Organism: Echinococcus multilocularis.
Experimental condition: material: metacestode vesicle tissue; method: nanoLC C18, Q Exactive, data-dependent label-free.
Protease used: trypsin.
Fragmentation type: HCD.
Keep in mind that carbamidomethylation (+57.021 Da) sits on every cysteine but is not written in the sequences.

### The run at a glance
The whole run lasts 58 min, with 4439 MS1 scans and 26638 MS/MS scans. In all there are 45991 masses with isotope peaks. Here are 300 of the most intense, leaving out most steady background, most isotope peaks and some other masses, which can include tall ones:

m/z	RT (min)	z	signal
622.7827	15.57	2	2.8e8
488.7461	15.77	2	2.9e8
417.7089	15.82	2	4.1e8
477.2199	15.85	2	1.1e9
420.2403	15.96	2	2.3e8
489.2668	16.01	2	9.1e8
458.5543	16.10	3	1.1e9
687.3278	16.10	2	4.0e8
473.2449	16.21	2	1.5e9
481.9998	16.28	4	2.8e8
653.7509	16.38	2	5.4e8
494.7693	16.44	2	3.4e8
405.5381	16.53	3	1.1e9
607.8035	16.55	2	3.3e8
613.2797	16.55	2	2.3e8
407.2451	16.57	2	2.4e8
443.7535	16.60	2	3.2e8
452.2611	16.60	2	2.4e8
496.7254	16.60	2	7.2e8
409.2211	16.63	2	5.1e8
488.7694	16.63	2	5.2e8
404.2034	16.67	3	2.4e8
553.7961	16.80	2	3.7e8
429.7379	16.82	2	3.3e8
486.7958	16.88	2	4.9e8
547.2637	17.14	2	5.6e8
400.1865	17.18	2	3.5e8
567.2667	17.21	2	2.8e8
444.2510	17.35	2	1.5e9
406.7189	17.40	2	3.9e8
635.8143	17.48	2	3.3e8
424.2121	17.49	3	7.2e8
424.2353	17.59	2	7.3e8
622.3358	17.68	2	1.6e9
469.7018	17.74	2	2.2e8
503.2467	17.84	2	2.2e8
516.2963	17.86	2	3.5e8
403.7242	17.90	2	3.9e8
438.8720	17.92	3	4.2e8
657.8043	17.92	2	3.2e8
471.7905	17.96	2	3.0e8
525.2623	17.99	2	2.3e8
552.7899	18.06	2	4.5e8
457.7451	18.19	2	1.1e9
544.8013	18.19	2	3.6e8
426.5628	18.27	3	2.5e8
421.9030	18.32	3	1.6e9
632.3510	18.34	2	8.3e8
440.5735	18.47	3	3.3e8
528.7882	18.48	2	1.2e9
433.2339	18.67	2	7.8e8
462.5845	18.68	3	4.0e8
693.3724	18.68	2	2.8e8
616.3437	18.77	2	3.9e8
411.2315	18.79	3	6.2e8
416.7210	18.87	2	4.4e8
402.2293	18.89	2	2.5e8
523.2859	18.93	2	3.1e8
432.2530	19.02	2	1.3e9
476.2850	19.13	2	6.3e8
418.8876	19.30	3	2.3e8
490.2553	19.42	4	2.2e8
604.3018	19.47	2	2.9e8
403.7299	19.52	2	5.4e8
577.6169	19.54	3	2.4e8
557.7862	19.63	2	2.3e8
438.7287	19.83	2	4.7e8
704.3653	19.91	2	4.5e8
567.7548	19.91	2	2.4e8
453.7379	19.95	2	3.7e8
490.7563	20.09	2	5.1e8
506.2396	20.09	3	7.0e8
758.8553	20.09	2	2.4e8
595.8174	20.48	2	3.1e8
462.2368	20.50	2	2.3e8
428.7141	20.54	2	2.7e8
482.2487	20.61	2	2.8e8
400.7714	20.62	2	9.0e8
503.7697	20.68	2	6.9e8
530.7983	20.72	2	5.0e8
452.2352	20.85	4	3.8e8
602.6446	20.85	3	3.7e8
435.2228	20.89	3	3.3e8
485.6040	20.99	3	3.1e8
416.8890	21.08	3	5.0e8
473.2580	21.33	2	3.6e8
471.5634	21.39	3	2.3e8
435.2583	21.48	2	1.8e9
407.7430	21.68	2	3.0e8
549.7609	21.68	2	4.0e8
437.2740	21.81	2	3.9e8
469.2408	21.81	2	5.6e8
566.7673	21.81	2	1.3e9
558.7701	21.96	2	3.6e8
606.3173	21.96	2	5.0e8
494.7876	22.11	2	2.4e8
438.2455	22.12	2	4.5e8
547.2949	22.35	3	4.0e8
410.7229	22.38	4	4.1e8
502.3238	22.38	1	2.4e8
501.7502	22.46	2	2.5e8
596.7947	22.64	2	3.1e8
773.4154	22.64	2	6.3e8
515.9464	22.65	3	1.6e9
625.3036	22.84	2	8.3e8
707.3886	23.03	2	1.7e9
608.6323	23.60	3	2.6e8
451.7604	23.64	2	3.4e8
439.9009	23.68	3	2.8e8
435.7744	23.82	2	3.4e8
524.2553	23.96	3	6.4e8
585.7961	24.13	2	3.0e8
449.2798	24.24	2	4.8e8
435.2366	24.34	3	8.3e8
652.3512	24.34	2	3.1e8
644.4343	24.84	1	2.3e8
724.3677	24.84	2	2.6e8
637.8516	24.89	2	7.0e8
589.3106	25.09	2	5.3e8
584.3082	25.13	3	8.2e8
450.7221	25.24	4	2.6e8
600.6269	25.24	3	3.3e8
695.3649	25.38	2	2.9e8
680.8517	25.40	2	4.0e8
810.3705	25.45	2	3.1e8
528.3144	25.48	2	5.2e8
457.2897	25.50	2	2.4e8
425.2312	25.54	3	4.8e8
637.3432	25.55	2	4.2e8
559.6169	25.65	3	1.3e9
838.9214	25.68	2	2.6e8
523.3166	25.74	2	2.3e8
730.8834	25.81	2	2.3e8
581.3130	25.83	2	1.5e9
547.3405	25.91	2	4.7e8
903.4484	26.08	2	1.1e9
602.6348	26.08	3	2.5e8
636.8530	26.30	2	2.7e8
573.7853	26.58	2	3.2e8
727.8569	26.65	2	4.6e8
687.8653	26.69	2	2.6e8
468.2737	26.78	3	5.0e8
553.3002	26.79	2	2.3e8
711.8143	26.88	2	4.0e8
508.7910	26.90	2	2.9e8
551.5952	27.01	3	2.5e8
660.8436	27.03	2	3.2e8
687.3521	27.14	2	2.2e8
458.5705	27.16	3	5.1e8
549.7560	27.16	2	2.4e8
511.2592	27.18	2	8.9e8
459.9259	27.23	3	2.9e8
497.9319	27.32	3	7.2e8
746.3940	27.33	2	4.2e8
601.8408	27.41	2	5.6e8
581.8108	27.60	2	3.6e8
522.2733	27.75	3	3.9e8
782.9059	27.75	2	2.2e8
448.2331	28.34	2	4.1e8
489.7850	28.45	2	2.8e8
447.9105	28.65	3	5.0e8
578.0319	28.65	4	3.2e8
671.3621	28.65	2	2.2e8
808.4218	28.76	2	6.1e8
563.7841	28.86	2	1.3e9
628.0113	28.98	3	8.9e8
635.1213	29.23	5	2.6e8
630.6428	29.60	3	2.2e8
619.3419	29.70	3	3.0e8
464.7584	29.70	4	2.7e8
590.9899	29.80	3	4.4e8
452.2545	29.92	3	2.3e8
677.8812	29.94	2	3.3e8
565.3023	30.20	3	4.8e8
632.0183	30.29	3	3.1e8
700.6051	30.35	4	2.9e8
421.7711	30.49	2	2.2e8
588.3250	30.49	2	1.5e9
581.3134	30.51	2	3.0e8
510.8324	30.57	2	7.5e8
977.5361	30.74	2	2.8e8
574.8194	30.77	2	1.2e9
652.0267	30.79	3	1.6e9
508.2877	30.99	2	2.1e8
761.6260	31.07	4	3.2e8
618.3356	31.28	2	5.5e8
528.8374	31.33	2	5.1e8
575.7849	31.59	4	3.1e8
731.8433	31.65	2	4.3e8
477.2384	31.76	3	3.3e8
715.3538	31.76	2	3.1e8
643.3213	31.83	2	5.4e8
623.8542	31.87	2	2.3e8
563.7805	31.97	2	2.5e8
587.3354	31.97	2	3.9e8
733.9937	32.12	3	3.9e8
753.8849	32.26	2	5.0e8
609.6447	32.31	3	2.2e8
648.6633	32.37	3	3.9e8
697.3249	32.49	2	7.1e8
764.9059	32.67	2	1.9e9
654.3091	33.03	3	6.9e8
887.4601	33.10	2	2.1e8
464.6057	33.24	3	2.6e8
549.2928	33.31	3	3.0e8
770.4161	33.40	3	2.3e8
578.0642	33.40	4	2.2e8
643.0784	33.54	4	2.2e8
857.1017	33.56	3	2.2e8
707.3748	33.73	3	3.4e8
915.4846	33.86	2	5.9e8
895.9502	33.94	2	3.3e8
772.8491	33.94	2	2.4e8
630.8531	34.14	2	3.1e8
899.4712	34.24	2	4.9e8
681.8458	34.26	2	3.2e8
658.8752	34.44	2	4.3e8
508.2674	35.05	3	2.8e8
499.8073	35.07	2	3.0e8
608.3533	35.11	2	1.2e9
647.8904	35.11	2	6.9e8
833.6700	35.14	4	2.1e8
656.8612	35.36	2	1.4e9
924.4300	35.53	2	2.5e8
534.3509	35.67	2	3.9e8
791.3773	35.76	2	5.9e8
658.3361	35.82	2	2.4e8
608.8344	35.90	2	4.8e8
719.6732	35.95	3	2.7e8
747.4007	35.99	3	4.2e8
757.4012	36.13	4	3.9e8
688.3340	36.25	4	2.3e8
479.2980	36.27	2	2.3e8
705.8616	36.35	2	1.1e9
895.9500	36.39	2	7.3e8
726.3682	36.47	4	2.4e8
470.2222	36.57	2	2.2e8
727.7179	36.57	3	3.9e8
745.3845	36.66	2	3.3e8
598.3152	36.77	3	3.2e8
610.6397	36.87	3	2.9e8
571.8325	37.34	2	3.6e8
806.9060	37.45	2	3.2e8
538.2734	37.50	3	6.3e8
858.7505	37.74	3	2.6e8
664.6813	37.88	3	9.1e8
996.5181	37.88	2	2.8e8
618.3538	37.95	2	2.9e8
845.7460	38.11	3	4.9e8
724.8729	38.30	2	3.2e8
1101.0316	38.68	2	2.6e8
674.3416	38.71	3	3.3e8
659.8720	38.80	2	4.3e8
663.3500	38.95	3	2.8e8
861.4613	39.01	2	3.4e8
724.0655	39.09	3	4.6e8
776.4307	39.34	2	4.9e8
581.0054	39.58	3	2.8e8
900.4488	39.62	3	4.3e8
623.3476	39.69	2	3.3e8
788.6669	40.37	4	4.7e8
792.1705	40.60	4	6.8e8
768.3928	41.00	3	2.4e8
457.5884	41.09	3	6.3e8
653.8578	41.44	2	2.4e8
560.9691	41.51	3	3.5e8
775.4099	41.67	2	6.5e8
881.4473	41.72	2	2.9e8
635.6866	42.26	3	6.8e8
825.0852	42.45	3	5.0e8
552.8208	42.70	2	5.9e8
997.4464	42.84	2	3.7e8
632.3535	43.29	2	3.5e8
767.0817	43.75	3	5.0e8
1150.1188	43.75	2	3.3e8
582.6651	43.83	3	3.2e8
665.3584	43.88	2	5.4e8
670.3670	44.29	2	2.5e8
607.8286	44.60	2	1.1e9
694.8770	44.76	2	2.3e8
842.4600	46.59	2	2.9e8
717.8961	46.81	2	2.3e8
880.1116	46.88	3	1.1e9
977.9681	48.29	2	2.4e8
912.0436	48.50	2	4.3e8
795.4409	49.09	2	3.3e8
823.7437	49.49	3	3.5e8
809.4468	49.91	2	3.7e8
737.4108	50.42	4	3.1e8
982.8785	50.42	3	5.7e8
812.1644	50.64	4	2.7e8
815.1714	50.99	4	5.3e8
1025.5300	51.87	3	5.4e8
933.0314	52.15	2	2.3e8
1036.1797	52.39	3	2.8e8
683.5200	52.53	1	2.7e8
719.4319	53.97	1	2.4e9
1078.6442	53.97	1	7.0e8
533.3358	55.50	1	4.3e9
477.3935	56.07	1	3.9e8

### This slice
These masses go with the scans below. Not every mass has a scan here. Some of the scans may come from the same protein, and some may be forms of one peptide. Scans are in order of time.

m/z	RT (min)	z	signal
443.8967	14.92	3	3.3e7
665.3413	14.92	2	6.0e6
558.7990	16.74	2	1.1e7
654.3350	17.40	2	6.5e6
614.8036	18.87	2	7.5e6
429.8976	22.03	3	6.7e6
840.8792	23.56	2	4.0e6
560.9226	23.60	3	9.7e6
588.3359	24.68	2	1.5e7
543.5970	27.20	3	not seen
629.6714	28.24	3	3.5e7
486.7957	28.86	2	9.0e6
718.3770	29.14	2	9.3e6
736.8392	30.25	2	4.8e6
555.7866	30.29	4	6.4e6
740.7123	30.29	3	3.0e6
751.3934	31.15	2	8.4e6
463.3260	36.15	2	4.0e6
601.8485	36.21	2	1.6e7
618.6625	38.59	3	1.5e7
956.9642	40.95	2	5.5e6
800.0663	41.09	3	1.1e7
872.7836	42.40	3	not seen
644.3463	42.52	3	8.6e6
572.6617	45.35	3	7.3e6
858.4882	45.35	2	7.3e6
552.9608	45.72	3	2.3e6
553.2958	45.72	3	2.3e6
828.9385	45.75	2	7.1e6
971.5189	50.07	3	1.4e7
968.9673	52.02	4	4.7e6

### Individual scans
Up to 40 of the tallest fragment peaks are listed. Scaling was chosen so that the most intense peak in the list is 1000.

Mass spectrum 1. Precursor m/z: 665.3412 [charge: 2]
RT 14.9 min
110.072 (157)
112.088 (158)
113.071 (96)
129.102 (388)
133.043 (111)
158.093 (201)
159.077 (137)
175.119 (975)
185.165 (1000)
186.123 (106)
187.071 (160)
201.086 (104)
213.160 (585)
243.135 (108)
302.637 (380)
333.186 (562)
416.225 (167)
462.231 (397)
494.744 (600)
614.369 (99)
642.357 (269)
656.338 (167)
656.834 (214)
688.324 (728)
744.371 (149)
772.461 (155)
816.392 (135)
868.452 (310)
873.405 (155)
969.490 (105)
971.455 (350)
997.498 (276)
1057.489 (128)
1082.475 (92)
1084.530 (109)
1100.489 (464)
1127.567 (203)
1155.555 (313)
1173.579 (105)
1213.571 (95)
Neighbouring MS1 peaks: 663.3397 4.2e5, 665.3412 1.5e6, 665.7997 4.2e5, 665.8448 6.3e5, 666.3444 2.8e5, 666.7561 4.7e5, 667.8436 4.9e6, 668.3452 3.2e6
Candidate sequences:
1. VLEGSRPEESAR | 0.99
What each peak is: 175.119 [y1], 333.186 [y3], 462.231 [y4], 688.324 [y6], 494.744 [y9^2+], 213.160 [b2], 642.357 [b6], 868.452 [b8], 997.498 [b9], 1084.530 [b10], 1155.555 [b11], 158.093 [y1-NH3], 971.455 [y9-NH3], 1100.489 [y10-NH3], 1213.571 [y11-NH3], 185.165 [a2], 1127.567 [a11], 656.338 [parent-H2O^2+], 656.834 [parent-NH3^2+], 159.077 [int SA], 187.071 [int EG], 243.135 [int LE], 112.088 [imm. R-NH3]

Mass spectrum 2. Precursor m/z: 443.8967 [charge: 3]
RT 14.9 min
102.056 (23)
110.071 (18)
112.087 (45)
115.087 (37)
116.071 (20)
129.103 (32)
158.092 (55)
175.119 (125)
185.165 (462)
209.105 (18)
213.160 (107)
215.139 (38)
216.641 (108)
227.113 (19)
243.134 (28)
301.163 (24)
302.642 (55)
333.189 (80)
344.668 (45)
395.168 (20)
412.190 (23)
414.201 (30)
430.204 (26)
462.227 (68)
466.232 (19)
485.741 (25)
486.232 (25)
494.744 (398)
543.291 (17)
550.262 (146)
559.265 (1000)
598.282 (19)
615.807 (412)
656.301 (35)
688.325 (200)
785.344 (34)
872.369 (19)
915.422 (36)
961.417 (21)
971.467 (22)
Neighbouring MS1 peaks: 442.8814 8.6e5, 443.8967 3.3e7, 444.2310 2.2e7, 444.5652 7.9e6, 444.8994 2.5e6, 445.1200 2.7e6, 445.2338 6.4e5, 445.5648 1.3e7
The same neutral mass as scan 1, in a different charge state and at about the same time. Shared peaks include scan 1's b2, y1, y3, y4, y6 and y9^2+.
Candidate sequences:
1. VLEGSRPEESAR | 0.99
What each peak is: 175.119 [y1], 333.189 [y3], 462.227 [y4], 688.325 [y6], 344.668 [y6^2+], 466.232 [y8^2+], 494.744 [y9^2+], 559.265 [y10^2+], 615.807 [y11^2+], 213.160 [b2], 158.092 [y1-NH3], 414.201 [y7-NH3^2+], 485.741 [y9-H2O^2+], 486.232 [y9-NH3^2+], 550.262 [y10-H2O^2+], 185.165 [a2], 215.139 [int LE-CO], 243.134 [int LE], 301.163 [int GSR], 430.204 [int EGSR], 102.056 [imm. E], 112.087 [imm. R-NH3]

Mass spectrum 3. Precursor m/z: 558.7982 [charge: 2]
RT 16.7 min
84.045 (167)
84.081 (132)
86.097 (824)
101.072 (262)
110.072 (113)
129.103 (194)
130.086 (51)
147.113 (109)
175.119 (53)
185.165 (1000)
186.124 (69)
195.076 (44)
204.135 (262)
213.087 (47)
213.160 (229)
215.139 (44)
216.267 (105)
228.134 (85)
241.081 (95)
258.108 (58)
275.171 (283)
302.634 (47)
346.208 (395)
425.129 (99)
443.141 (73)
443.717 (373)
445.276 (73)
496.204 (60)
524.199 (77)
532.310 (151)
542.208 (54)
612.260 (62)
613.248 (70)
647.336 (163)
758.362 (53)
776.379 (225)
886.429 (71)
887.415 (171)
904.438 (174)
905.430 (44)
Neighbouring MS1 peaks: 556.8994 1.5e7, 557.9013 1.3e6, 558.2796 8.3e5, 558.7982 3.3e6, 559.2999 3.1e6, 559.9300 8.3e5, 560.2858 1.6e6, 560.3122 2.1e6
Candidate sequences:
1. LVQEDSVAAGK | 0.99
What each peak is: 147.113 [y1], 204.135 [y2], 275.171 [y3], 346.208 [y4], 445.276 [y5], 532.310 [y6], 647.336 [y7], 776.379 [y8], 904.438 [y9], 213.160 [b2], 129.103 [y1-H2O], 130.086 [y1-NH3], 186.124 [y2-H2O], 758.362 [y8-H2O], 886.429 [y9-H2O], 887.415 [y9-NH3], 443.717 [y9-H2O^2+], 185.165 [a2], 228.134 [int VQ], 258.108 [int QE], 84.045 [imm. E-H2O], 84.081 [imm. K-NH3], 86.097 [imm. L/I], 101.072 [imm. Q]

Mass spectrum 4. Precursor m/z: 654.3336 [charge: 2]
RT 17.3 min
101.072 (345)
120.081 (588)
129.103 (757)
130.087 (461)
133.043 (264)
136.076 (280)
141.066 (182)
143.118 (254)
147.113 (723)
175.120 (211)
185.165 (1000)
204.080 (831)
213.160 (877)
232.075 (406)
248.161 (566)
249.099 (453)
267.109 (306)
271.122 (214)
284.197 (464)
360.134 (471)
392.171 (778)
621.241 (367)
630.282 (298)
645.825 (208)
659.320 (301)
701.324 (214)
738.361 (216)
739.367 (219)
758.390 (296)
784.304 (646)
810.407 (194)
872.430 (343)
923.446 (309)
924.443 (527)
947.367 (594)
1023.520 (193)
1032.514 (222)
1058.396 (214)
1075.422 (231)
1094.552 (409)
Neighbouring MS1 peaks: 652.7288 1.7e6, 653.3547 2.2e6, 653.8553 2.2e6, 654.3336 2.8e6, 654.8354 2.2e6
Candidate sequences:
1. MRIEEVNSTTK | 0.99
What each peak is: 147.113 [y1], 248.161 [y2], 659.320 [b5], 758.390 [b6], 872.430 [b7], 129.103 [y1-H2O], 130.087 [y1-NH3], 271.122 [b2-NH3], 645.825 [parent-NH3^2+]
Likely interfering peptide: CAQYYNDGCR, charge 2, m/z 653.75; its peaks: 175.120 [y1], 232.075 [b2], 360.134 [b3], 392.171 [y3], 621.241 [y5], 784.304 [y6], 947.367 [y7], 1075.422 [y8]

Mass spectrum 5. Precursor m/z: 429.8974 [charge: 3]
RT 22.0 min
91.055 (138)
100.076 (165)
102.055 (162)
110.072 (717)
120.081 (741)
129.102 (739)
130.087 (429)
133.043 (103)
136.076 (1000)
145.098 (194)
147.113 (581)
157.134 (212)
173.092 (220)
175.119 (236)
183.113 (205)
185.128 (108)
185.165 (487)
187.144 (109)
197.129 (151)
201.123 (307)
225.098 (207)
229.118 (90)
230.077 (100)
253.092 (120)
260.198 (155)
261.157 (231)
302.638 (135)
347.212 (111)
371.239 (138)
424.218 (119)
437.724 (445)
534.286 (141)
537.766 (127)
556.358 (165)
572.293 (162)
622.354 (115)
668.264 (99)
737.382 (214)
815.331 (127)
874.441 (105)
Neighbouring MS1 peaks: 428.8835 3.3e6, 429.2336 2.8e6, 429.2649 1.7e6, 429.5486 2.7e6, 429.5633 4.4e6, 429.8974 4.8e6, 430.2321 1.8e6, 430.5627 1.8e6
Candidate sequences:
1. VLAEHDSQFLK at M+1 | 0.99
What each peak is: 147.113 [y1], 260.198 [y2], 622.354 [y5], 737.382 [y6], 874.441 [y7], 437.724 [y7^2+], 537.766 [y9^2+], 129.102 [y1-H2O], 130.087 [y1-NH3], 185.165 [a2], 157.134 [int LA-CO], 185.128 [int LA], 225.098 [int HD-CO], 253.092 [int HD], 102.055 [imm. E], 110.072 [imm. H], 120.081 [imm. F]

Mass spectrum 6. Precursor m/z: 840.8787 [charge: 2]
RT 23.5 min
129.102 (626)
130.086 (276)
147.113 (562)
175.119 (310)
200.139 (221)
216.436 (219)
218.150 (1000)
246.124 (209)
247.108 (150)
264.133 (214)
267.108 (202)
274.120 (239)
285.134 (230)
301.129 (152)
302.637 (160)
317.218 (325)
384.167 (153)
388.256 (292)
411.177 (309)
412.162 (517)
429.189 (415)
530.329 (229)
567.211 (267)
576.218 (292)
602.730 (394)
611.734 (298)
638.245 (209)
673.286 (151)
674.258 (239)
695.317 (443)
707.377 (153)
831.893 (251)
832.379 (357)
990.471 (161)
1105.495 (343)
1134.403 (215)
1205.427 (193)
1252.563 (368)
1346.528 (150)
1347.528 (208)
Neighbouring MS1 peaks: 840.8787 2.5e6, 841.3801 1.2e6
Candidate sequences:
1. QYHFDETDDAAAVAK | 0.99
What each peak is: 147.113 [y1], 218.150 [y2], 317.218 [y3], 388.256 [y4], 530.329 [y6], 990.471 [y10], 1105.495 [y11], 1252.563 [y12], 695.317 [y13^2+], 429.189 [b3], 576.218 [b9^2+], 611.734 [b10^2+], 129.102 [y1-H2O], 130.086 [y1-NH3], 200.139 [y2-H2O], 274.120 [b2-H2O], 411.177 [b3-H2O], 412.162 [b3-NH3], 674.258 [b5-NH3], 1134.403 [b9-NH3], 567.211 [b9-H2O^2+], 1205.427 [b10-NH3], 602.730 [b10-H2O^2+], 638.245 [b11-H2O^2+], 1346.528 [b12-H2O], 264.133 [a2], 285.134 [int HF], 301.129 [int YH], 1347.528 [b12-H2O isotope]

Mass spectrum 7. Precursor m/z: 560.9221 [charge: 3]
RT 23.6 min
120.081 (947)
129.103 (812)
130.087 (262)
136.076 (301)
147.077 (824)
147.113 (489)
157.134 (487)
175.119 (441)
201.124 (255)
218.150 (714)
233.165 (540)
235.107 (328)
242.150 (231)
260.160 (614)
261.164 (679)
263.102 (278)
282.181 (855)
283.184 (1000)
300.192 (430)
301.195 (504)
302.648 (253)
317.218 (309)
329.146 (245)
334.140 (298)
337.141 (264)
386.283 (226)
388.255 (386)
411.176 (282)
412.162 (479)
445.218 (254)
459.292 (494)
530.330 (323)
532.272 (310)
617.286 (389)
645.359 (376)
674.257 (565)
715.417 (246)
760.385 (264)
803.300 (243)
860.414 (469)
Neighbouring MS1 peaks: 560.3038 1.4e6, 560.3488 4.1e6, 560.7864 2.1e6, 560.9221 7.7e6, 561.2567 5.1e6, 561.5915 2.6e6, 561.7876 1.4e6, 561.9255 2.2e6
Same neutral mass as scan 6, at another charge and at about the same time. The peaks in common include that scan's y1, y2, y3, y4 and y6.
Candidate sequences:
1. QYHFDETDDAAAVAK | 0.99
What each peak is: 147.113 [y1], 218.150 [y2], 317.218 [y3], 388.255 [y4], 459.292 [y5], 530.330 [y6], 645.359 [y7], 760.385 [y8], 129.103 [y1-H2O], 130.087 [y1-NH3], 201.124 [y2-NH3], 300.192 [y3-NH3], 411.176 [b3-H2O], 412.162 [b3-NH3], 674.257 [b5-NH3], 337.141 [b5-H2O^2+], 803.300 [b6-NH3], 235.107 [int FD-CO], 242.150 [int AAV], 263.102 [int FD], 329.146 [int DAAA], 120.081 [imm. F], 136.076 [imm. Y]

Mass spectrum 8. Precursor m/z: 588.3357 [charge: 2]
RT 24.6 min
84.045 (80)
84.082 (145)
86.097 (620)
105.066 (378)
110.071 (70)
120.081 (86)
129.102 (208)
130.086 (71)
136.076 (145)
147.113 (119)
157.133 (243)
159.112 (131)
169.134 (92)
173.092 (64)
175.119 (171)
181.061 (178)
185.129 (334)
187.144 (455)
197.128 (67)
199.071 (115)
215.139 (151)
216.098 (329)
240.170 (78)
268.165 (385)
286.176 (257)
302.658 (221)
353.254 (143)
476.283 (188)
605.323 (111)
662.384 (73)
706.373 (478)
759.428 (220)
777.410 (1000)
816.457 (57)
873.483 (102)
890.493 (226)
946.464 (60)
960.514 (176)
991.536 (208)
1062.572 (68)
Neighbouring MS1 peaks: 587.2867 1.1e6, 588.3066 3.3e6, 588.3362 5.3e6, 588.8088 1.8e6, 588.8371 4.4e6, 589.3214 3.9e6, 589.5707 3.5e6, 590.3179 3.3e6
Candidate sequences:
1. LATIATESTLR | 0.99
What each peak is: 175.119 [y1], 476.283 [y4], 605.323 [y5], 706.373 [y6], 777.410 [y7], 890.493 [y8], 991.536 [y9], 1062.572 [y10], 185.129 [b2], 286.176 [b3], 268.165 [b3-H2O], 157.133 [a2], 173.092 [int AT], 187.144 [int TI-CO], 197.128 [int TI-H2O], 215.139 [int TI], 84.045 [imm. E-H2O], 86.097 [imm. L/I]
Likely interfering peptide: SQSGGPPSFLAK, charge 2, m/z 588.31; its peaks: 147.113 [y1], 216.098 [b2], 662.384 [y6], 816.457 [y8], 873.483 [y9], 960.514 [y10]

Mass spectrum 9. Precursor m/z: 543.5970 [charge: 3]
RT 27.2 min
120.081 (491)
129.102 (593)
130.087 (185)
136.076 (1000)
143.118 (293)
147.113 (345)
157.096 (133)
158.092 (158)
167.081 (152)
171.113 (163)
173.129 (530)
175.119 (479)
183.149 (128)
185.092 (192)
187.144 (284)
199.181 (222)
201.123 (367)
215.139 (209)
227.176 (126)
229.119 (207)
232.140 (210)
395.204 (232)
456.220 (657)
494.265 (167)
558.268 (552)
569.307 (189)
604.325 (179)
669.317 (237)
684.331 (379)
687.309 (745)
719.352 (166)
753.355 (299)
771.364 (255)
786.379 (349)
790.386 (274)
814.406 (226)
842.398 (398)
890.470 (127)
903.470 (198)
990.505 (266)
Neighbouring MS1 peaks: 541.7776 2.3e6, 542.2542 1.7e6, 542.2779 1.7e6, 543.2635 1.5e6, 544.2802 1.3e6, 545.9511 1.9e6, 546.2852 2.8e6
Candidate sequences:
1. RSPDIDSAVEYYGR at M+1 | 0.99
What each peak is: 175.119 [y1], 232.140 [y2], 395.204 [y3], 558.268 [y4], 687.309 [y5], 786.379 [y6], 456.220 [b4], 569.307 [b5], 684.331 [b6], 771.364 [b7], 842.398 [b8], 158.092 [y1-NH3], 753.355 [b7-H2O], 814.406 [a8], 143.118 [int AV-CO], 157.096 [int SP-CO], 167.081 [int SP-H2O], 171.113 [int AV], 185.092 [int SP], 201.123 [int DI-CO], 229.119 [int DI], 136.076 [imm. Y]

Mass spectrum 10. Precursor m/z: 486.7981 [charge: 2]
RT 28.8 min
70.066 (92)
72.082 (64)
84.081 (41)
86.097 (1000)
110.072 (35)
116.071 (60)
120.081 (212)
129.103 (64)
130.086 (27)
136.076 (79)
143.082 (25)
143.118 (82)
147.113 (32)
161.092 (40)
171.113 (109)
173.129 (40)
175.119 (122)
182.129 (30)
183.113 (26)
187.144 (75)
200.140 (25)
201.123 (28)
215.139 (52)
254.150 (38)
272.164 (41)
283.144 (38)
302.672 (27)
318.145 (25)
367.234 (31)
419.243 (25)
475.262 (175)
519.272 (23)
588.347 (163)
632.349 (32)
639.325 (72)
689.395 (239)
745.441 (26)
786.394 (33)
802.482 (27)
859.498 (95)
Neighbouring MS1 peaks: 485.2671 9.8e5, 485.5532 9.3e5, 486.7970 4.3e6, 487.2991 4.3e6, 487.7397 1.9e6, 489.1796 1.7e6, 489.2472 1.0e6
Candidate sequences:
1. LGLTLSNVR | 0.99
What each peak is: 175.119 [y1], 475.262 [y4], 588.347 [y5], 689.395 [y6], 802.482 [y7], 859.498 [y8], 171.113 [b2], 367.234 [b4-H2O], 143.118 [a2], 173.129 [int LS-CO], 183.113 [int LS-H2O], 187.144 [int LT-CO], 201.123 [int LS], 215.139 [int LT], 72.082 [imm. V], 86.097 [imm. L/I]

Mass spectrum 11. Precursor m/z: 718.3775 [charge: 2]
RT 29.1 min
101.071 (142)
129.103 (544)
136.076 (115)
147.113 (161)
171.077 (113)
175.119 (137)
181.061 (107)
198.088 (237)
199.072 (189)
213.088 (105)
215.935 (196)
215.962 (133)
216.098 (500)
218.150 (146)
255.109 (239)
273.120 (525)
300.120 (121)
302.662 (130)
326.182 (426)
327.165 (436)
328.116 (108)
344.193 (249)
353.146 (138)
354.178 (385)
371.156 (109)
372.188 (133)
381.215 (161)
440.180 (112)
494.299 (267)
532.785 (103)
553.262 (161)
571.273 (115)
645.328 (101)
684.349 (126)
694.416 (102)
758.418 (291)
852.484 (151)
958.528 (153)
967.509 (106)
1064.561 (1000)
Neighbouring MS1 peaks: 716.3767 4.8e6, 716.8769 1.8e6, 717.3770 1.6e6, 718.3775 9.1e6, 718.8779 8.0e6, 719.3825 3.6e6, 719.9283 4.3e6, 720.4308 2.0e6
Candidate sequences:
1. QSGVPDSASILYAK | 0.99
What each peak is: 147.113 [y1], 218.150 [y2], 381.215 [y3], 494.299 [y4], 694.416 [y6], 852.484 [y8], 967.509 [y9], 1064.561 [y10], 532.785 [y10^2+], 216.098 [b2], 273.120 [b3], 372.188 [b4], 129.103 [y1-H2O], 198.088 [b2-H2O], 199.072 [b2-NH3], 255.109 [b3-H2O], 354.178 [b4-H2O], 101.071 [a1], 344.193 [a4], 213.088 [int PD], 300.120 [int PDS], 371.156 [int PDSA], 571.273 [int PDSASI], 136.076 [imm. Y]

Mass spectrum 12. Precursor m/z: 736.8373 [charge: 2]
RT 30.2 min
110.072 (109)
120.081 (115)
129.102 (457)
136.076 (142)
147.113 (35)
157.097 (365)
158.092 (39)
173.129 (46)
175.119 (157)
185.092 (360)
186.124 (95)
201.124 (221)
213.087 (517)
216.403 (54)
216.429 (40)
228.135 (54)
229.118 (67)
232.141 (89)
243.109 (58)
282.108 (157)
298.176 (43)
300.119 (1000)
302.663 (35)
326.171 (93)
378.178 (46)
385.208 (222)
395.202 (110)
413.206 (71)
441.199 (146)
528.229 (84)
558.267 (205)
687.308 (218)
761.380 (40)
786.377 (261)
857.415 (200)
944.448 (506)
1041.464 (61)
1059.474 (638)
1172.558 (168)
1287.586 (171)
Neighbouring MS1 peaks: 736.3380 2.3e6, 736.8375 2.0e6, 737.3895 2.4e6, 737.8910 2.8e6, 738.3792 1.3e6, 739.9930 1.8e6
Candidate sequences:
1. SPDIDSAVEYYGR at M+1 | 0.99
What each peak is: 175.119 [y1], 232.141 [y2], 395.202 [y3], 558.267 [y4], 687.308 [y5], 786.377 [y6], 857.415 [y7], 944.448 [y8], 1059.474 [y9], 1172.558 [y10], 1287.586 [y11], 185.092 [b2], 300.119 [b3], 413.206 [b4], 528.229 [b5], 158.092 [y1-NH3], 378.178 [y3-NH3], 1041.464 [y9-H2O], 282.108 [b3-H2O], 157.097 [a2], 385.208 [a4], 201.124 [int DI-CO], 213.087 [int PD], 229.118 [int DI], 326.171 [int PDI], 441.199 [int PDID], 136.076 [imm. Y]

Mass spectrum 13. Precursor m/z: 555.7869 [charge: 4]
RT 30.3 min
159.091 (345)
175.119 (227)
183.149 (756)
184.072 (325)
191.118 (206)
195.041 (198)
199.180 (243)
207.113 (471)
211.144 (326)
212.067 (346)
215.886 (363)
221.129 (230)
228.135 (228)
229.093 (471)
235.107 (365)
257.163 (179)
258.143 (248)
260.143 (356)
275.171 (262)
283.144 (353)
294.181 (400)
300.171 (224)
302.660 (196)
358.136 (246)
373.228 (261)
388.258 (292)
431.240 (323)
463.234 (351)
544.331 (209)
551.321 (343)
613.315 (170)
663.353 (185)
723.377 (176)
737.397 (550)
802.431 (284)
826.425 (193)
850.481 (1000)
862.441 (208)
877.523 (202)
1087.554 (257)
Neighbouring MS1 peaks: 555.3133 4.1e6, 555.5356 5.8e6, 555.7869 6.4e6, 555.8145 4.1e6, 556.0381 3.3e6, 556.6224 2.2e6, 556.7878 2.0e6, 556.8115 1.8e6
Candidate sequences:
1. NNEPINLTVHGQDGSVIHFK at M+1 | 0.90
What each peak is: 294.181 [y2], 431.240 [y3], 1087.554 [y10], 826.425 [y15^2+], 229.093 [b2], 358.136 [b3], 212.067 [b2-NH3]

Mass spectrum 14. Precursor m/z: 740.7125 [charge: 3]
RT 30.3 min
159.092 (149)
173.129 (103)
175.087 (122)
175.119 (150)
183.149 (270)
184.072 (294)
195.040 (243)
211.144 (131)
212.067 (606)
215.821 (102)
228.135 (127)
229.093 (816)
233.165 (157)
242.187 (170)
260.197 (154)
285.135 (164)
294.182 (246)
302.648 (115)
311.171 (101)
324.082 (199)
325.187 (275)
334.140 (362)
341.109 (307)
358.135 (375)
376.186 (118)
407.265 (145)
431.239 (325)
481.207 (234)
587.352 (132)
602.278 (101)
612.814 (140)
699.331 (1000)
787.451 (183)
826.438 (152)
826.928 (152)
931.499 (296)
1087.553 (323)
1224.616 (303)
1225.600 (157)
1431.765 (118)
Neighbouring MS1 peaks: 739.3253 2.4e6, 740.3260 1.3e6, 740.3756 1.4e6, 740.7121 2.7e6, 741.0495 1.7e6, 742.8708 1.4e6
Candidate sequences:
1. NNEPINLTVHGQDGSVIHFK at M+1 | 0.90
What each peak is: 294.182 [y2], 431.239 [y3], 787.451 [y7], 1087.553 [y10], 1224.616 [y11], 612.814 [y11^2+], 826.438 [y15^2+], 931.499 [y17^2+], 229.093 [b2], 358.135 [b3], 212.067 [b2-NH3], 341.109 [b3-NH3], 183.149 [int PI-CO], 211.144 [int PI], 228.135 [int IN], 285.135 [int HF], 325.187 [int PIN]

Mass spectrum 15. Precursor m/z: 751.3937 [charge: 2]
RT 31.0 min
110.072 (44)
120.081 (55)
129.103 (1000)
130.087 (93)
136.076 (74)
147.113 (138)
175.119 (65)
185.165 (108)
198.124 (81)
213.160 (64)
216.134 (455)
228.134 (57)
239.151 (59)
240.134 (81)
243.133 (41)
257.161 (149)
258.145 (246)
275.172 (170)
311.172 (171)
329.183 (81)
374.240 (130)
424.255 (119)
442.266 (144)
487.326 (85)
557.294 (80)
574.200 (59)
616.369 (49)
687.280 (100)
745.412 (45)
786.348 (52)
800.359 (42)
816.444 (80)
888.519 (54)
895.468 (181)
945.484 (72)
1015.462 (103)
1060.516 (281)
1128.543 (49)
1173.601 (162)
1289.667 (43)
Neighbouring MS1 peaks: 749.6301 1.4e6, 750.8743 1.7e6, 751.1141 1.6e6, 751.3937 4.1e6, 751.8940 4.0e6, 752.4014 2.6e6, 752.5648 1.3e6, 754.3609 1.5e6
Candidate sequences:
1. (ac)-ASKIDEAEELVQK | 0.99
What each peak is: 147.113 [y1], 275.172 [y2], 374.240 [y3], 487.326 [y4], 616.369 [y5], 745.412 [y6], 816.444 [y7], 945.484 [y8], 1060.516 [y9], 1173.601 [y10], 329.183 [b3], 442.266 [b4], 557.294 [b5], 1015.462 [b9], 1128.543 [b10], 129.103 [y1-H2O], 130.087 [y1-NH3], 257.161 [y2-H2O], 258.145 [y2-NH3], 311.172 [b3-H2O], 424.255 [b4-H2O], 185.165 [int LV-CO], 198.124 [int SK-H2O], 213.160 [int LV], 216.134 [int SK], 228.134 [int VQ], 243.133 [int EL]

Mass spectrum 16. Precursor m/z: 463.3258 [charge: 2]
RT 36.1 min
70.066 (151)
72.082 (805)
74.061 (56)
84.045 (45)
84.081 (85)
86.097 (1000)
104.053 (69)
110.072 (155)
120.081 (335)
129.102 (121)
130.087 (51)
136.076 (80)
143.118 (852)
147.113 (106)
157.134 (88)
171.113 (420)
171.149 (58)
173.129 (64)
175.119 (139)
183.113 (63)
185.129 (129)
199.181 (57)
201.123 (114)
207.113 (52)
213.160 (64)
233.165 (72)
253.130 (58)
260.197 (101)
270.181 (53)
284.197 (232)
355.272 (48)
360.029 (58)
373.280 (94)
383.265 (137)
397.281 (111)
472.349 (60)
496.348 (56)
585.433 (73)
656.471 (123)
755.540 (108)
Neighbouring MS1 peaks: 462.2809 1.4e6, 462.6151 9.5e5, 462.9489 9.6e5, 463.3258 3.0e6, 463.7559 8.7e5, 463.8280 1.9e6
Candidate sequences:
1. AVVALVILK | 0.99
What each peak is: 147.113 [y1], 260.197 [y2], 373.280 [y3], 472.349 [y4], 585.433 [y5], 656.471 [y6], 755.540 [y7], 171.113 [b2], 270.181 [b3], 129.102 [y1-H2O], 130.087 [y1-NH3], 355.272 [y3-H2O], 143.118 [a2], 157.134 [int AL-CO], 185.129 [int AL], 213.160 [int LV], 284.197 [int VAL], 383.265 [int VVAL], 397.281 [int ALVI], 72.082 [imm. V], 84.081 [imm. K-NH3], 86.097 [imm. L/I]

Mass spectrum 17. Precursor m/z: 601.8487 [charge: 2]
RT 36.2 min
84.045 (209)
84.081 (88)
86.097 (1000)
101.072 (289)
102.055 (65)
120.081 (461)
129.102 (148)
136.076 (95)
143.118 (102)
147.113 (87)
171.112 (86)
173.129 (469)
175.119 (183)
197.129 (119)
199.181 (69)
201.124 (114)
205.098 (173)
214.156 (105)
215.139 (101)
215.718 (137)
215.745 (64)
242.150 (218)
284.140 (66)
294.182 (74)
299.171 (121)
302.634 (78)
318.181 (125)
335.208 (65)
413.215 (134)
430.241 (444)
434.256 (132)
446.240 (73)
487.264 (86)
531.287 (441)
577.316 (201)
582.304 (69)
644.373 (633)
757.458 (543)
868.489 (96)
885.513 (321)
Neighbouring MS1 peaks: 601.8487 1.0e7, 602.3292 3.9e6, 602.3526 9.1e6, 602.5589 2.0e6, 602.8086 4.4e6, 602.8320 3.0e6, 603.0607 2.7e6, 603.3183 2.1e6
Candidate sequences:
1. FGIQLLTPASR | 0.99
What each peak is: 175.119 [y1], 430.241 [y4], 531.287 [y5], 644.373 [y6], 757.458 [y7], 885.513 [y8], 205.098 [b2], 318.181 [b3], 446.240 [b4], 413.215 [y4-NH3], 868.489 [y8-NH3], 434.256 [y8-H2O^2+], 143.118 [int GI-CO], 171.112 [int GI], 197.129 [int LT-H2O], 214.156 [int IQ-CO], 215.139 [int LT], 242.150 [int IQ], 299.171 [int GIQ], 84.045 [imm. Q-NH3], 86.097 [imm. L/I], 101.072 [imm. Q], 120.081 [imm. F]

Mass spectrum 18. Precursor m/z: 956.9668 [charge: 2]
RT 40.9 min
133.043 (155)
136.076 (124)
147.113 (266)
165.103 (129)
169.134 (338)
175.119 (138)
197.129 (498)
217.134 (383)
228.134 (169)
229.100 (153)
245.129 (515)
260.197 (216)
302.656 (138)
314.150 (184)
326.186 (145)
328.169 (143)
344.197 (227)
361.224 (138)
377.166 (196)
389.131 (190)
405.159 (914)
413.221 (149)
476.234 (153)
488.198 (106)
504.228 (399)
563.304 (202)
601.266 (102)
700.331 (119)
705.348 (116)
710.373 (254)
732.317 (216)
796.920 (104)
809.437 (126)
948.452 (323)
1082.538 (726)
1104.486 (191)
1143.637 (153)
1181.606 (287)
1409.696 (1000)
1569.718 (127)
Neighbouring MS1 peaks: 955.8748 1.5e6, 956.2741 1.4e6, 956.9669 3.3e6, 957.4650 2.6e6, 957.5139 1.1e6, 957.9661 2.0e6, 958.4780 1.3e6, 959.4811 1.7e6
Candidate sequences:
1. VPFCPMVGSEVFSSEIK | 0.99
What each peak is: 147.113 [y1], 260.197 [y2], 563.304 [y5], 710.373 [y6], 809.437 [y7], 1082.538 [y10], 1181.606 [y11], 1409.696 [y13], 705.348 [y13^2+], 1569.718 [y14], 197.129 [b2], 344.197 [b3], 504.228 [b4], 732.317 [b6], 1104.486 [b10], 326.186 [b3-H2O], 169.134 [a2], 476.234 [a4], 948.452 [parent-NH3^2+], 217.134 [int PF-CO], 229.100 [int PM], 245.129 [int PF], 328.169 [int PMV], 389.131 [int CPM], 405.159 [int PFC], 488.198 [int CPMV], 601.266 [int PMVGSE], 133.043 [imm. C(cam)]

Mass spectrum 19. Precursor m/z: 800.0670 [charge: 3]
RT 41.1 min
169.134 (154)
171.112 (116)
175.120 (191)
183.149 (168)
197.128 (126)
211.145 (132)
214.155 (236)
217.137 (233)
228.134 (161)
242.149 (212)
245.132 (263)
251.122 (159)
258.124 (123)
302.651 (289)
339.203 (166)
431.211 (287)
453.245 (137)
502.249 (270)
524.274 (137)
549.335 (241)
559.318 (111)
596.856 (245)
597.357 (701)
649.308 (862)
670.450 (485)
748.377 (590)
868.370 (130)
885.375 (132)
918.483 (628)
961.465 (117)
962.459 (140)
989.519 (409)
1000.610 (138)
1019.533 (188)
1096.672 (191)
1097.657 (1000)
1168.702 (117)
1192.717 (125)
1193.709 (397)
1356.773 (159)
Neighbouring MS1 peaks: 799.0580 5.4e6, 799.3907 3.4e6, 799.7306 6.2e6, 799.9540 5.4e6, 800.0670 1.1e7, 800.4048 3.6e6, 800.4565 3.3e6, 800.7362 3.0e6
Candidate sequences:
1. GLGLDENGEPLQNAAGLVGQMSAR at M+1 | 0.80
2. GLGLDEN(deam)GEPLQNAAGLVGQMSAR | 0.10
Either deamidation, or the instrument picked a heavier isotope.
What each peak is, assuming the first: 175.120 [y1], 649.308 [y6], 748.377 [y7], 918.483 [y9], 989.519 [y10], 171.112 [b2], 228.134 [b3], 868.370 [b9-NH3], 242.149 [int AGL], 339.203 [int PLQ], 453.245 [int PLQN]

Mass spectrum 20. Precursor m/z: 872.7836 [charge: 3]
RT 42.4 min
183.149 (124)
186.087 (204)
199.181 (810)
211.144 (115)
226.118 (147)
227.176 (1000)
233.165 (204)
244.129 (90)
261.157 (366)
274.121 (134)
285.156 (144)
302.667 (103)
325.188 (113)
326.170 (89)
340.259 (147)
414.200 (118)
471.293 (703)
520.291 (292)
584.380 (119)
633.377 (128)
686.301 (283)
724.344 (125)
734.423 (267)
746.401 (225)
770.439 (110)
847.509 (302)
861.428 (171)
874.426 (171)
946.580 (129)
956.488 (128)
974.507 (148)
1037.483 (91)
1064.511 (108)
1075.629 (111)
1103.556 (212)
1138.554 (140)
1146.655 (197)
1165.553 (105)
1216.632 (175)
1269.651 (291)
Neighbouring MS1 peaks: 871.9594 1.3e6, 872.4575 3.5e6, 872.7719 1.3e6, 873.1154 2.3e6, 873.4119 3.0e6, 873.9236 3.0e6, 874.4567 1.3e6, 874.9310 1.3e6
Candidate sequences:
1. LLHACEPYDSNAVAEVITLPTFR | 0.90
What each peak is: 520.291 [y4], 633.377 [y5], 734.423 [y6], 847.509 [y7], 946.580 [y8], 1075.629 [y9], 1146.655 [y10], 227.176 [b2], 724.344 [b6], 686.301 [b12^2+], 199.181 [a2], 183.149 [int LP-CO], 186.087 [int NA], 211.144 [int LP], 285.156 [int NAV]

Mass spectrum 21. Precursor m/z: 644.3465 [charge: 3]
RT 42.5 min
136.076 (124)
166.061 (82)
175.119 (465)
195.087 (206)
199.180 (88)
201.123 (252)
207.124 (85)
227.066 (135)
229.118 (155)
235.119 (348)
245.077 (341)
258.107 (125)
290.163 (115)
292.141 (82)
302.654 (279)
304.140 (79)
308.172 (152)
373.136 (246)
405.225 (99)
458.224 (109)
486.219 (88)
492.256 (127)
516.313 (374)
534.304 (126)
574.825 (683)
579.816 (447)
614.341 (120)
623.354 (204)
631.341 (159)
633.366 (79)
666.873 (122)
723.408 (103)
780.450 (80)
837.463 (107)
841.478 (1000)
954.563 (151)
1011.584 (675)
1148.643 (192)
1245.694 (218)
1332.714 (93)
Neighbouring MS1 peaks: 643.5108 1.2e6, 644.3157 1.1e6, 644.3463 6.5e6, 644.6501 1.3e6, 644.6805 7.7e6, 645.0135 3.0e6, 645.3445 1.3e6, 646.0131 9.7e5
Candidate sequences:
1. GAEDIISPHGLPLDLLDR | 0.99
What each peak is: 175.119 [y1], 516.313 [y4], 631.341 [y5], 841.478 [y7], 954.563 [y8], 1011.584 [y9], 1148.643 [y10], 574.825 [y10^2+], 1245.694 [y11], 623.354 [y11^2+], 666.873 [y12^2+], 723.408 [y13^2+], 837.463 [y15^2+], 258.107 [b3], 373.136 [b4], 486.219 [b5], 614.341 [y11-H2O^2+], 458.224 [a5], 195.087 [int HG], 201.123 [int IS], 207.124 [int PH-CO], 227.066 [int ED-H2O], 229.118 [int DI], 235.119 [int PH], 245.077 [int ED], 292.141 [int PHG], 308.172 [int HGL], 405.225 [int PHGL]

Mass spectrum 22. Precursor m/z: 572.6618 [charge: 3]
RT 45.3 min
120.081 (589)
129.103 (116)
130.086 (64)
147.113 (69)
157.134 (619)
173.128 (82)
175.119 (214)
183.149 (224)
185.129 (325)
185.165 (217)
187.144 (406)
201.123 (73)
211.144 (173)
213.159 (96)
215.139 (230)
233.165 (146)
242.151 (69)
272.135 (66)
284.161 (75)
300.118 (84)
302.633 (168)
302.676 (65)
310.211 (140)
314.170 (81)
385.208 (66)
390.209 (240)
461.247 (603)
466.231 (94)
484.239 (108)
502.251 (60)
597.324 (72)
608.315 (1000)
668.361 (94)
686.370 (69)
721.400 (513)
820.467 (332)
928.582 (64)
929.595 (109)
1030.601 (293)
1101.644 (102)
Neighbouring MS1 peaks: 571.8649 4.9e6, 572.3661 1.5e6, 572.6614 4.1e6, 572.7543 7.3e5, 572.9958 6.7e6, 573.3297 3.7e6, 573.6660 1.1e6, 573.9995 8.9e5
Candidate sequences:
1. ALESTIAPIVIFATNR | 0.99
What each peak is: 175.119 [y1], 390.209 [y3], 461.247 [y4], 608.315 [y5], 721.400 [y6], 820.467 [y7], 1030.601 [y9], 1101.644 [y10], 185.129 [b2], 314.170 [b3], 502.251 [b5], 686.370 [b7], 272.135 [y2-NH3], 484.239 [b5-H2O], 597.324 [b6-H2O], 668.361 [b7-H2O], 157.134 [a2], 183.149 [int PI-CO], 185.165 [int IV-CO], 187.144 [int TI-CO], 211.144 [int PI], 213.159 [int IV], 215.139 [int TI], 310.211 [int PIV], 120.081 [imm. F]

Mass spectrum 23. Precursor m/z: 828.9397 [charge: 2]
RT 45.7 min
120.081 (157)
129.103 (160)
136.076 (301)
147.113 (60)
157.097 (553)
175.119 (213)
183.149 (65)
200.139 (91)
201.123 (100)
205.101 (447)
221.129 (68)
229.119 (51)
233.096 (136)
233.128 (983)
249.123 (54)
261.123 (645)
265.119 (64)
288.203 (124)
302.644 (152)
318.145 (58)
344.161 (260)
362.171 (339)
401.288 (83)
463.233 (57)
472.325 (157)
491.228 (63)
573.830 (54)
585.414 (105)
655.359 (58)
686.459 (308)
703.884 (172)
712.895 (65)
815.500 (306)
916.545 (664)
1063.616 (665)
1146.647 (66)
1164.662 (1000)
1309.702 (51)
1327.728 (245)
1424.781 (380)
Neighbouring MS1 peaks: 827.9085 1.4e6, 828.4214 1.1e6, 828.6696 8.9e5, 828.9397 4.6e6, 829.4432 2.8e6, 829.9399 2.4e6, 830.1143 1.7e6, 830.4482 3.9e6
Candidate sequences:
1. TMPYTFTETLAILR | 0.99
What each peak is: 175.119 [y1], 288.203 [y2], 401.288 [y3], 472.325 [y4], 585.414 [y5], 686.459 [y6], 815.500 [y7], 916.545 [y8], 1063.616 [y9], 1164.662 [y10], 1327.728 [y11], 1424.781 [y12], 712.895 [y12^2+], 233.096 [b2], 1146.647 [y10-H2O], 573.830 [y10-H2O^2+], 655.359 [y11-H2O^2+], 703.884 [y12-H2O^2+], 205.101 [a2], 221.129 [int TF-CO], 233.128 [int PY-CO], 249.123 [int TF], 261.123 [int PY], 265.119 [int YT], 344.161 [int PYT-H2O], 362.171 [int PYT], 120.081 [imm. F], 136.076 [imm. Y]

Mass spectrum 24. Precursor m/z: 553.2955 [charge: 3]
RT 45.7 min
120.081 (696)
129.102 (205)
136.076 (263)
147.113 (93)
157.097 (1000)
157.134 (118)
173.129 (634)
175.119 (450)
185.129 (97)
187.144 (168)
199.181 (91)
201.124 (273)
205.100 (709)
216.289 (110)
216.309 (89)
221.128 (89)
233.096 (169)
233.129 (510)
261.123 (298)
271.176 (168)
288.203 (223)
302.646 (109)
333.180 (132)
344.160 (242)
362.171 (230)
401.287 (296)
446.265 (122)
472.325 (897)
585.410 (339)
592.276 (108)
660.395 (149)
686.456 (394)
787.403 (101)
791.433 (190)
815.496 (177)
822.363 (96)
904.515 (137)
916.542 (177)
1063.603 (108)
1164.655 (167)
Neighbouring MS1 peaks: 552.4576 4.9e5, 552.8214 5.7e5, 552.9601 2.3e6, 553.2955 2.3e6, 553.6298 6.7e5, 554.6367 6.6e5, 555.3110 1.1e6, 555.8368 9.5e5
Candidate sequences:
1. TMPYTFTETLAILR at M+1 | 0.99
What each peak is: 175.119 [y1], 288.203 [y2], 401.287 [y3], 472.325 [y4], 585.410 [y5], 686.456 [y6], 815.496 [y7], 916.542 [y8], 1063.603 [y9], 1164.655 [y10], 233.096 [b2], 271.176 [y2-NH3], 205.100 [a2], 157.134 [int LA-CO], 185.129 [int LA], 233.129 [int PY-CO], 261.123 [int PY], 344.160 [int PYT-H2O], 362.171 [int PYT], 120.081 [imm. F], 136.076 [imm. Y]

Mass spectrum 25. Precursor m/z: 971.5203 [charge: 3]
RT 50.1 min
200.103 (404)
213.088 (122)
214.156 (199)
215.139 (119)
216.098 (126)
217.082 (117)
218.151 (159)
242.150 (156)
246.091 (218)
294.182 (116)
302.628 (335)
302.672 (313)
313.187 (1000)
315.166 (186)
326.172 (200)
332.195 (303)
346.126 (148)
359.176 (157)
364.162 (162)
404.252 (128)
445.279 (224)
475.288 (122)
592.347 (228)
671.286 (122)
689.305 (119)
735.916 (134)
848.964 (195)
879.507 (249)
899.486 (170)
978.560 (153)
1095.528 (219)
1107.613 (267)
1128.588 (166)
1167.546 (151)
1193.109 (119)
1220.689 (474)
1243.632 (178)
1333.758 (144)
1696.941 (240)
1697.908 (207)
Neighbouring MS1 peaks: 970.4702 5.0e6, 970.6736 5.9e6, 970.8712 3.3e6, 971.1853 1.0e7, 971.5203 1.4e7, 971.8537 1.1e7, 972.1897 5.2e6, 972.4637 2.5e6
Candidate sequences:
1. LAQLTESEEITPEHIIEVSSLFLNAK at M+1 | 0.99
What each peak is: 218.151 [y2], 332.195 [y3], 445.279 [y4], 592.347 [y5], 879.507 [y8], 978.560 [y9], 1107.613 [y10], 1220.689 [y11], 1333.758 [y12], 735.916 [y13^2+], 1696.941 [y15], 848.964 [y15^2+], 899.486 [y16^2+], 1128.588 [y20^2+], 1193.109 [y21^2+], 1243.632 [y22^2+], 313.187 [b3], 315.166 [y3-NH3], 1095.528 [b20-NH3^2+], 200.103 [int AQ], 214.156 [int QL-CO], 215.139 [int LT], 217.082 [int ES], 242.150 [int QL], 346.126 [int ESE], 364.162 [int PEH]

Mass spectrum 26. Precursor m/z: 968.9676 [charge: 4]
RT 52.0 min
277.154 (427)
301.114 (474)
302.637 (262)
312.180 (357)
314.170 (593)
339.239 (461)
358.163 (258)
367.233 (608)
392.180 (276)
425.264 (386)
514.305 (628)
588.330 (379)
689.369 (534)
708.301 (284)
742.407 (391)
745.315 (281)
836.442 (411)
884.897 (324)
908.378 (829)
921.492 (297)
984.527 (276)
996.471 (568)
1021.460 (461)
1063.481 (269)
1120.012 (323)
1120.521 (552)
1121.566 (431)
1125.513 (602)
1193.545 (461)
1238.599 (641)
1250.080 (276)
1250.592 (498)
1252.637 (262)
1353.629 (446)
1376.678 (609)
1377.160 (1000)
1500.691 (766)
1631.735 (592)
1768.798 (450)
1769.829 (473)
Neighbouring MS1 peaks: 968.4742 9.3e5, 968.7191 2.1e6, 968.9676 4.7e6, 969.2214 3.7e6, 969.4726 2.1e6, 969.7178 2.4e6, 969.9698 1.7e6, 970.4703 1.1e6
Candidate sequences:
1. YIDQGMAELVPGVLFIDEIHMFDIECFTYLHR at M+1 | 0.99
What each peak is: 312.180 [y2], 425.264 [y3], 588.330 [y4], 689.369 [y5], 836.442 [y6], 996.471 [y7], 1125.513 [y8], 1238.599 [y9], 1353.629 [y10], 1500.691 [y11], 1631.735 [y12], 1768.798 [y13], 884.897 [y13^2+], 1063.481 [y16^2+], 1120.012 [y17^2+], 1193.545 [y18^2+], 1250.080 [y19^2+], 1376.678 [y22^2+], 277.154 [b2], 392.180 [b3], 708.301 [b6], 908.378 [b8], 1021.460 [b9], 1120.521 [b10], 301.114 [int DQG], 314.170 [int AEL], 358.163 [int IDE], 367.233 [int LVPG], 514.305 [int PGVLF], 1250.592 [y19^2+ isotope]

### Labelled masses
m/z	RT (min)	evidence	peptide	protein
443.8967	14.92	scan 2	VLEGSRPEESAR	Gamma-soluble NSF attachment protein (A0A068Y9T7)
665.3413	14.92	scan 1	VLEGSRPEESAR	Gamma-soluble NSF attachment protein (A0A068Y9T7)
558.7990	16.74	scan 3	LVQEDSVAAGK	Gamma-soluble NSF attachment protein (A0A068Y9T7)
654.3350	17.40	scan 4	MRIEEVNSTTK	RuvB-like helicase (A0A068YF01)
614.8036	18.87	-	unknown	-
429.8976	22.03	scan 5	VLAEHDSQFLK at M+1	RuvB-like helicase (A0A068YF01)
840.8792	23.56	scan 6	QYHFDETDDAAAVAK	Gamma-soluble NSF attachment protein (A0A068Y9T7)
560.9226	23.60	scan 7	QYHFDETDDAAAVAK	Gamma-soluble NSF attachment protein (A0A068Y9T7)
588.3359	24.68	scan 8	LATIATESTLR	RuvB-like helicase (A0A068YF01)
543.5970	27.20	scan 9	RSPDIDSAVEYYGR at M+1	Gamma-soluble NSF attachment protein (A0A068Y9T7)
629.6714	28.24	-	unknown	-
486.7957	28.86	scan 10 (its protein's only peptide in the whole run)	LGLTLSNVR	Small ubiquitin-related modifier (A0A068Y030) (rests on one peptide)
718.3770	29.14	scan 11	QSGVPDSASILYAK	Gamma-soluble NSF attachment protein (A0A068Y9T7)
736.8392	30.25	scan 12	SPDIDSAVEYYGR at M+1	Gamma-soluble NSF attachment protein (A0A068Y9T7)
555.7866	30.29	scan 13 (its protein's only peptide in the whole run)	NNEPINLTVHGQDGSVIHFK at M+1	Small ubiquitin-related modifier (A0A068Y030) (rests on one peptide)
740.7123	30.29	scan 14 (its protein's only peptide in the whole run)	NNEPINLTVHGQDGSVIHFK at M+1	Small ubiquitin-related modifier (A0A068Y030) (rests on one peptide)
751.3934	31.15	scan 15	(ac)-ASKIDEAEELVQK	Gamma-soluble NSF attachment protein (A0A068Y9T7)
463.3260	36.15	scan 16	AVVALVILK	Gamma-soluble NSF attachment protein (A0A068Y9T7)
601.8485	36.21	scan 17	FGIQLLTPASR	RuvB-like helicase (A0A068YF01)
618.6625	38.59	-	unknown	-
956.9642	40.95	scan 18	VPFCPMVGSEVFSSEIK	RuvB-like helicase (A0A068YF01)
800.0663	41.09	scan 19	GLGLDENGEPLQNAAGLVGQMSAR at M+1 (uncertain)	RuvB-like helicase (A0A068YF01)
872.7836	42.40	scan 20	LLHACEPYDSNAVAEVITLPTFR	Gamma-soluble NSF attachment protein (A0A068Y9T7)
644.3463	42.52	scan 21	GAEDIISPHGLPLDLLDR	RuvB-like helicase (A0A068YF01)
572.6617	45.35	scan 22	ALESTIAPIVIFATNR	RuvB-like helicase (A0A068YF01)
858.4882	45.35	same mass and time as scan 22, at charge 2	ALESTIAPIVIFATNR	RuvB-like helicase (A0A068YF01)
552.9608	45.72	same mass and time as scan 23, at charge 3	TMPYTFTETLAILR	RuvB-like helicase (A0A068YF01)
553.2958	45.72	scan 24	TMPYTFTETLAILR at M+1	RuvB-like helicase (A0A068YF01)
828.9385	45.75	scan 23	TMPYTFTETLAILR	RuvB-like helicase (A0A068YF01)
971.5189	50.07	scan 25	LAQLTESEEITPEHIIEVSSLFLNAK at M+1	RuvB-like helicase (A0A068YF01)
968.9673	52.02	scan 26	YIDQGMAELVPGVLFIDEIHMFDIECFTYLHR at M+1	RuvB-like helicase (A0A068YF01)

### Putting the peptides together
- Scans 1, 2, 3, 6, 7, 9, 11, 12, 15, 16 and 20: 9 peptides of Gamma-soluble NSF attachment protein (EmuJ_000924400, A0A068Y9T7). These scans cover residues 2-14, 26-39, 106-119, 123-134, 202-221 and 229-266 of its 304 residues.
- Scans 4, 5, 8, 17, 18, 19, 21, 22, 23, 24, 25 and 26: 11 peptides of RuvB-like helicase (EmuJ_000851100, A0A068YF01). These scans cover residues 1-11, 23-46, 91-107, 286-333, 340-357, 363-376, 394-441 and 446-456 of its 456 residues.
- Scans 10, 13 and 14: 2 peptides of Small ubiquitin-related modifier (EmuJ_001169800, A0A068Y030). These scans cover residues 11-30 and 48-56 of its 91 residues.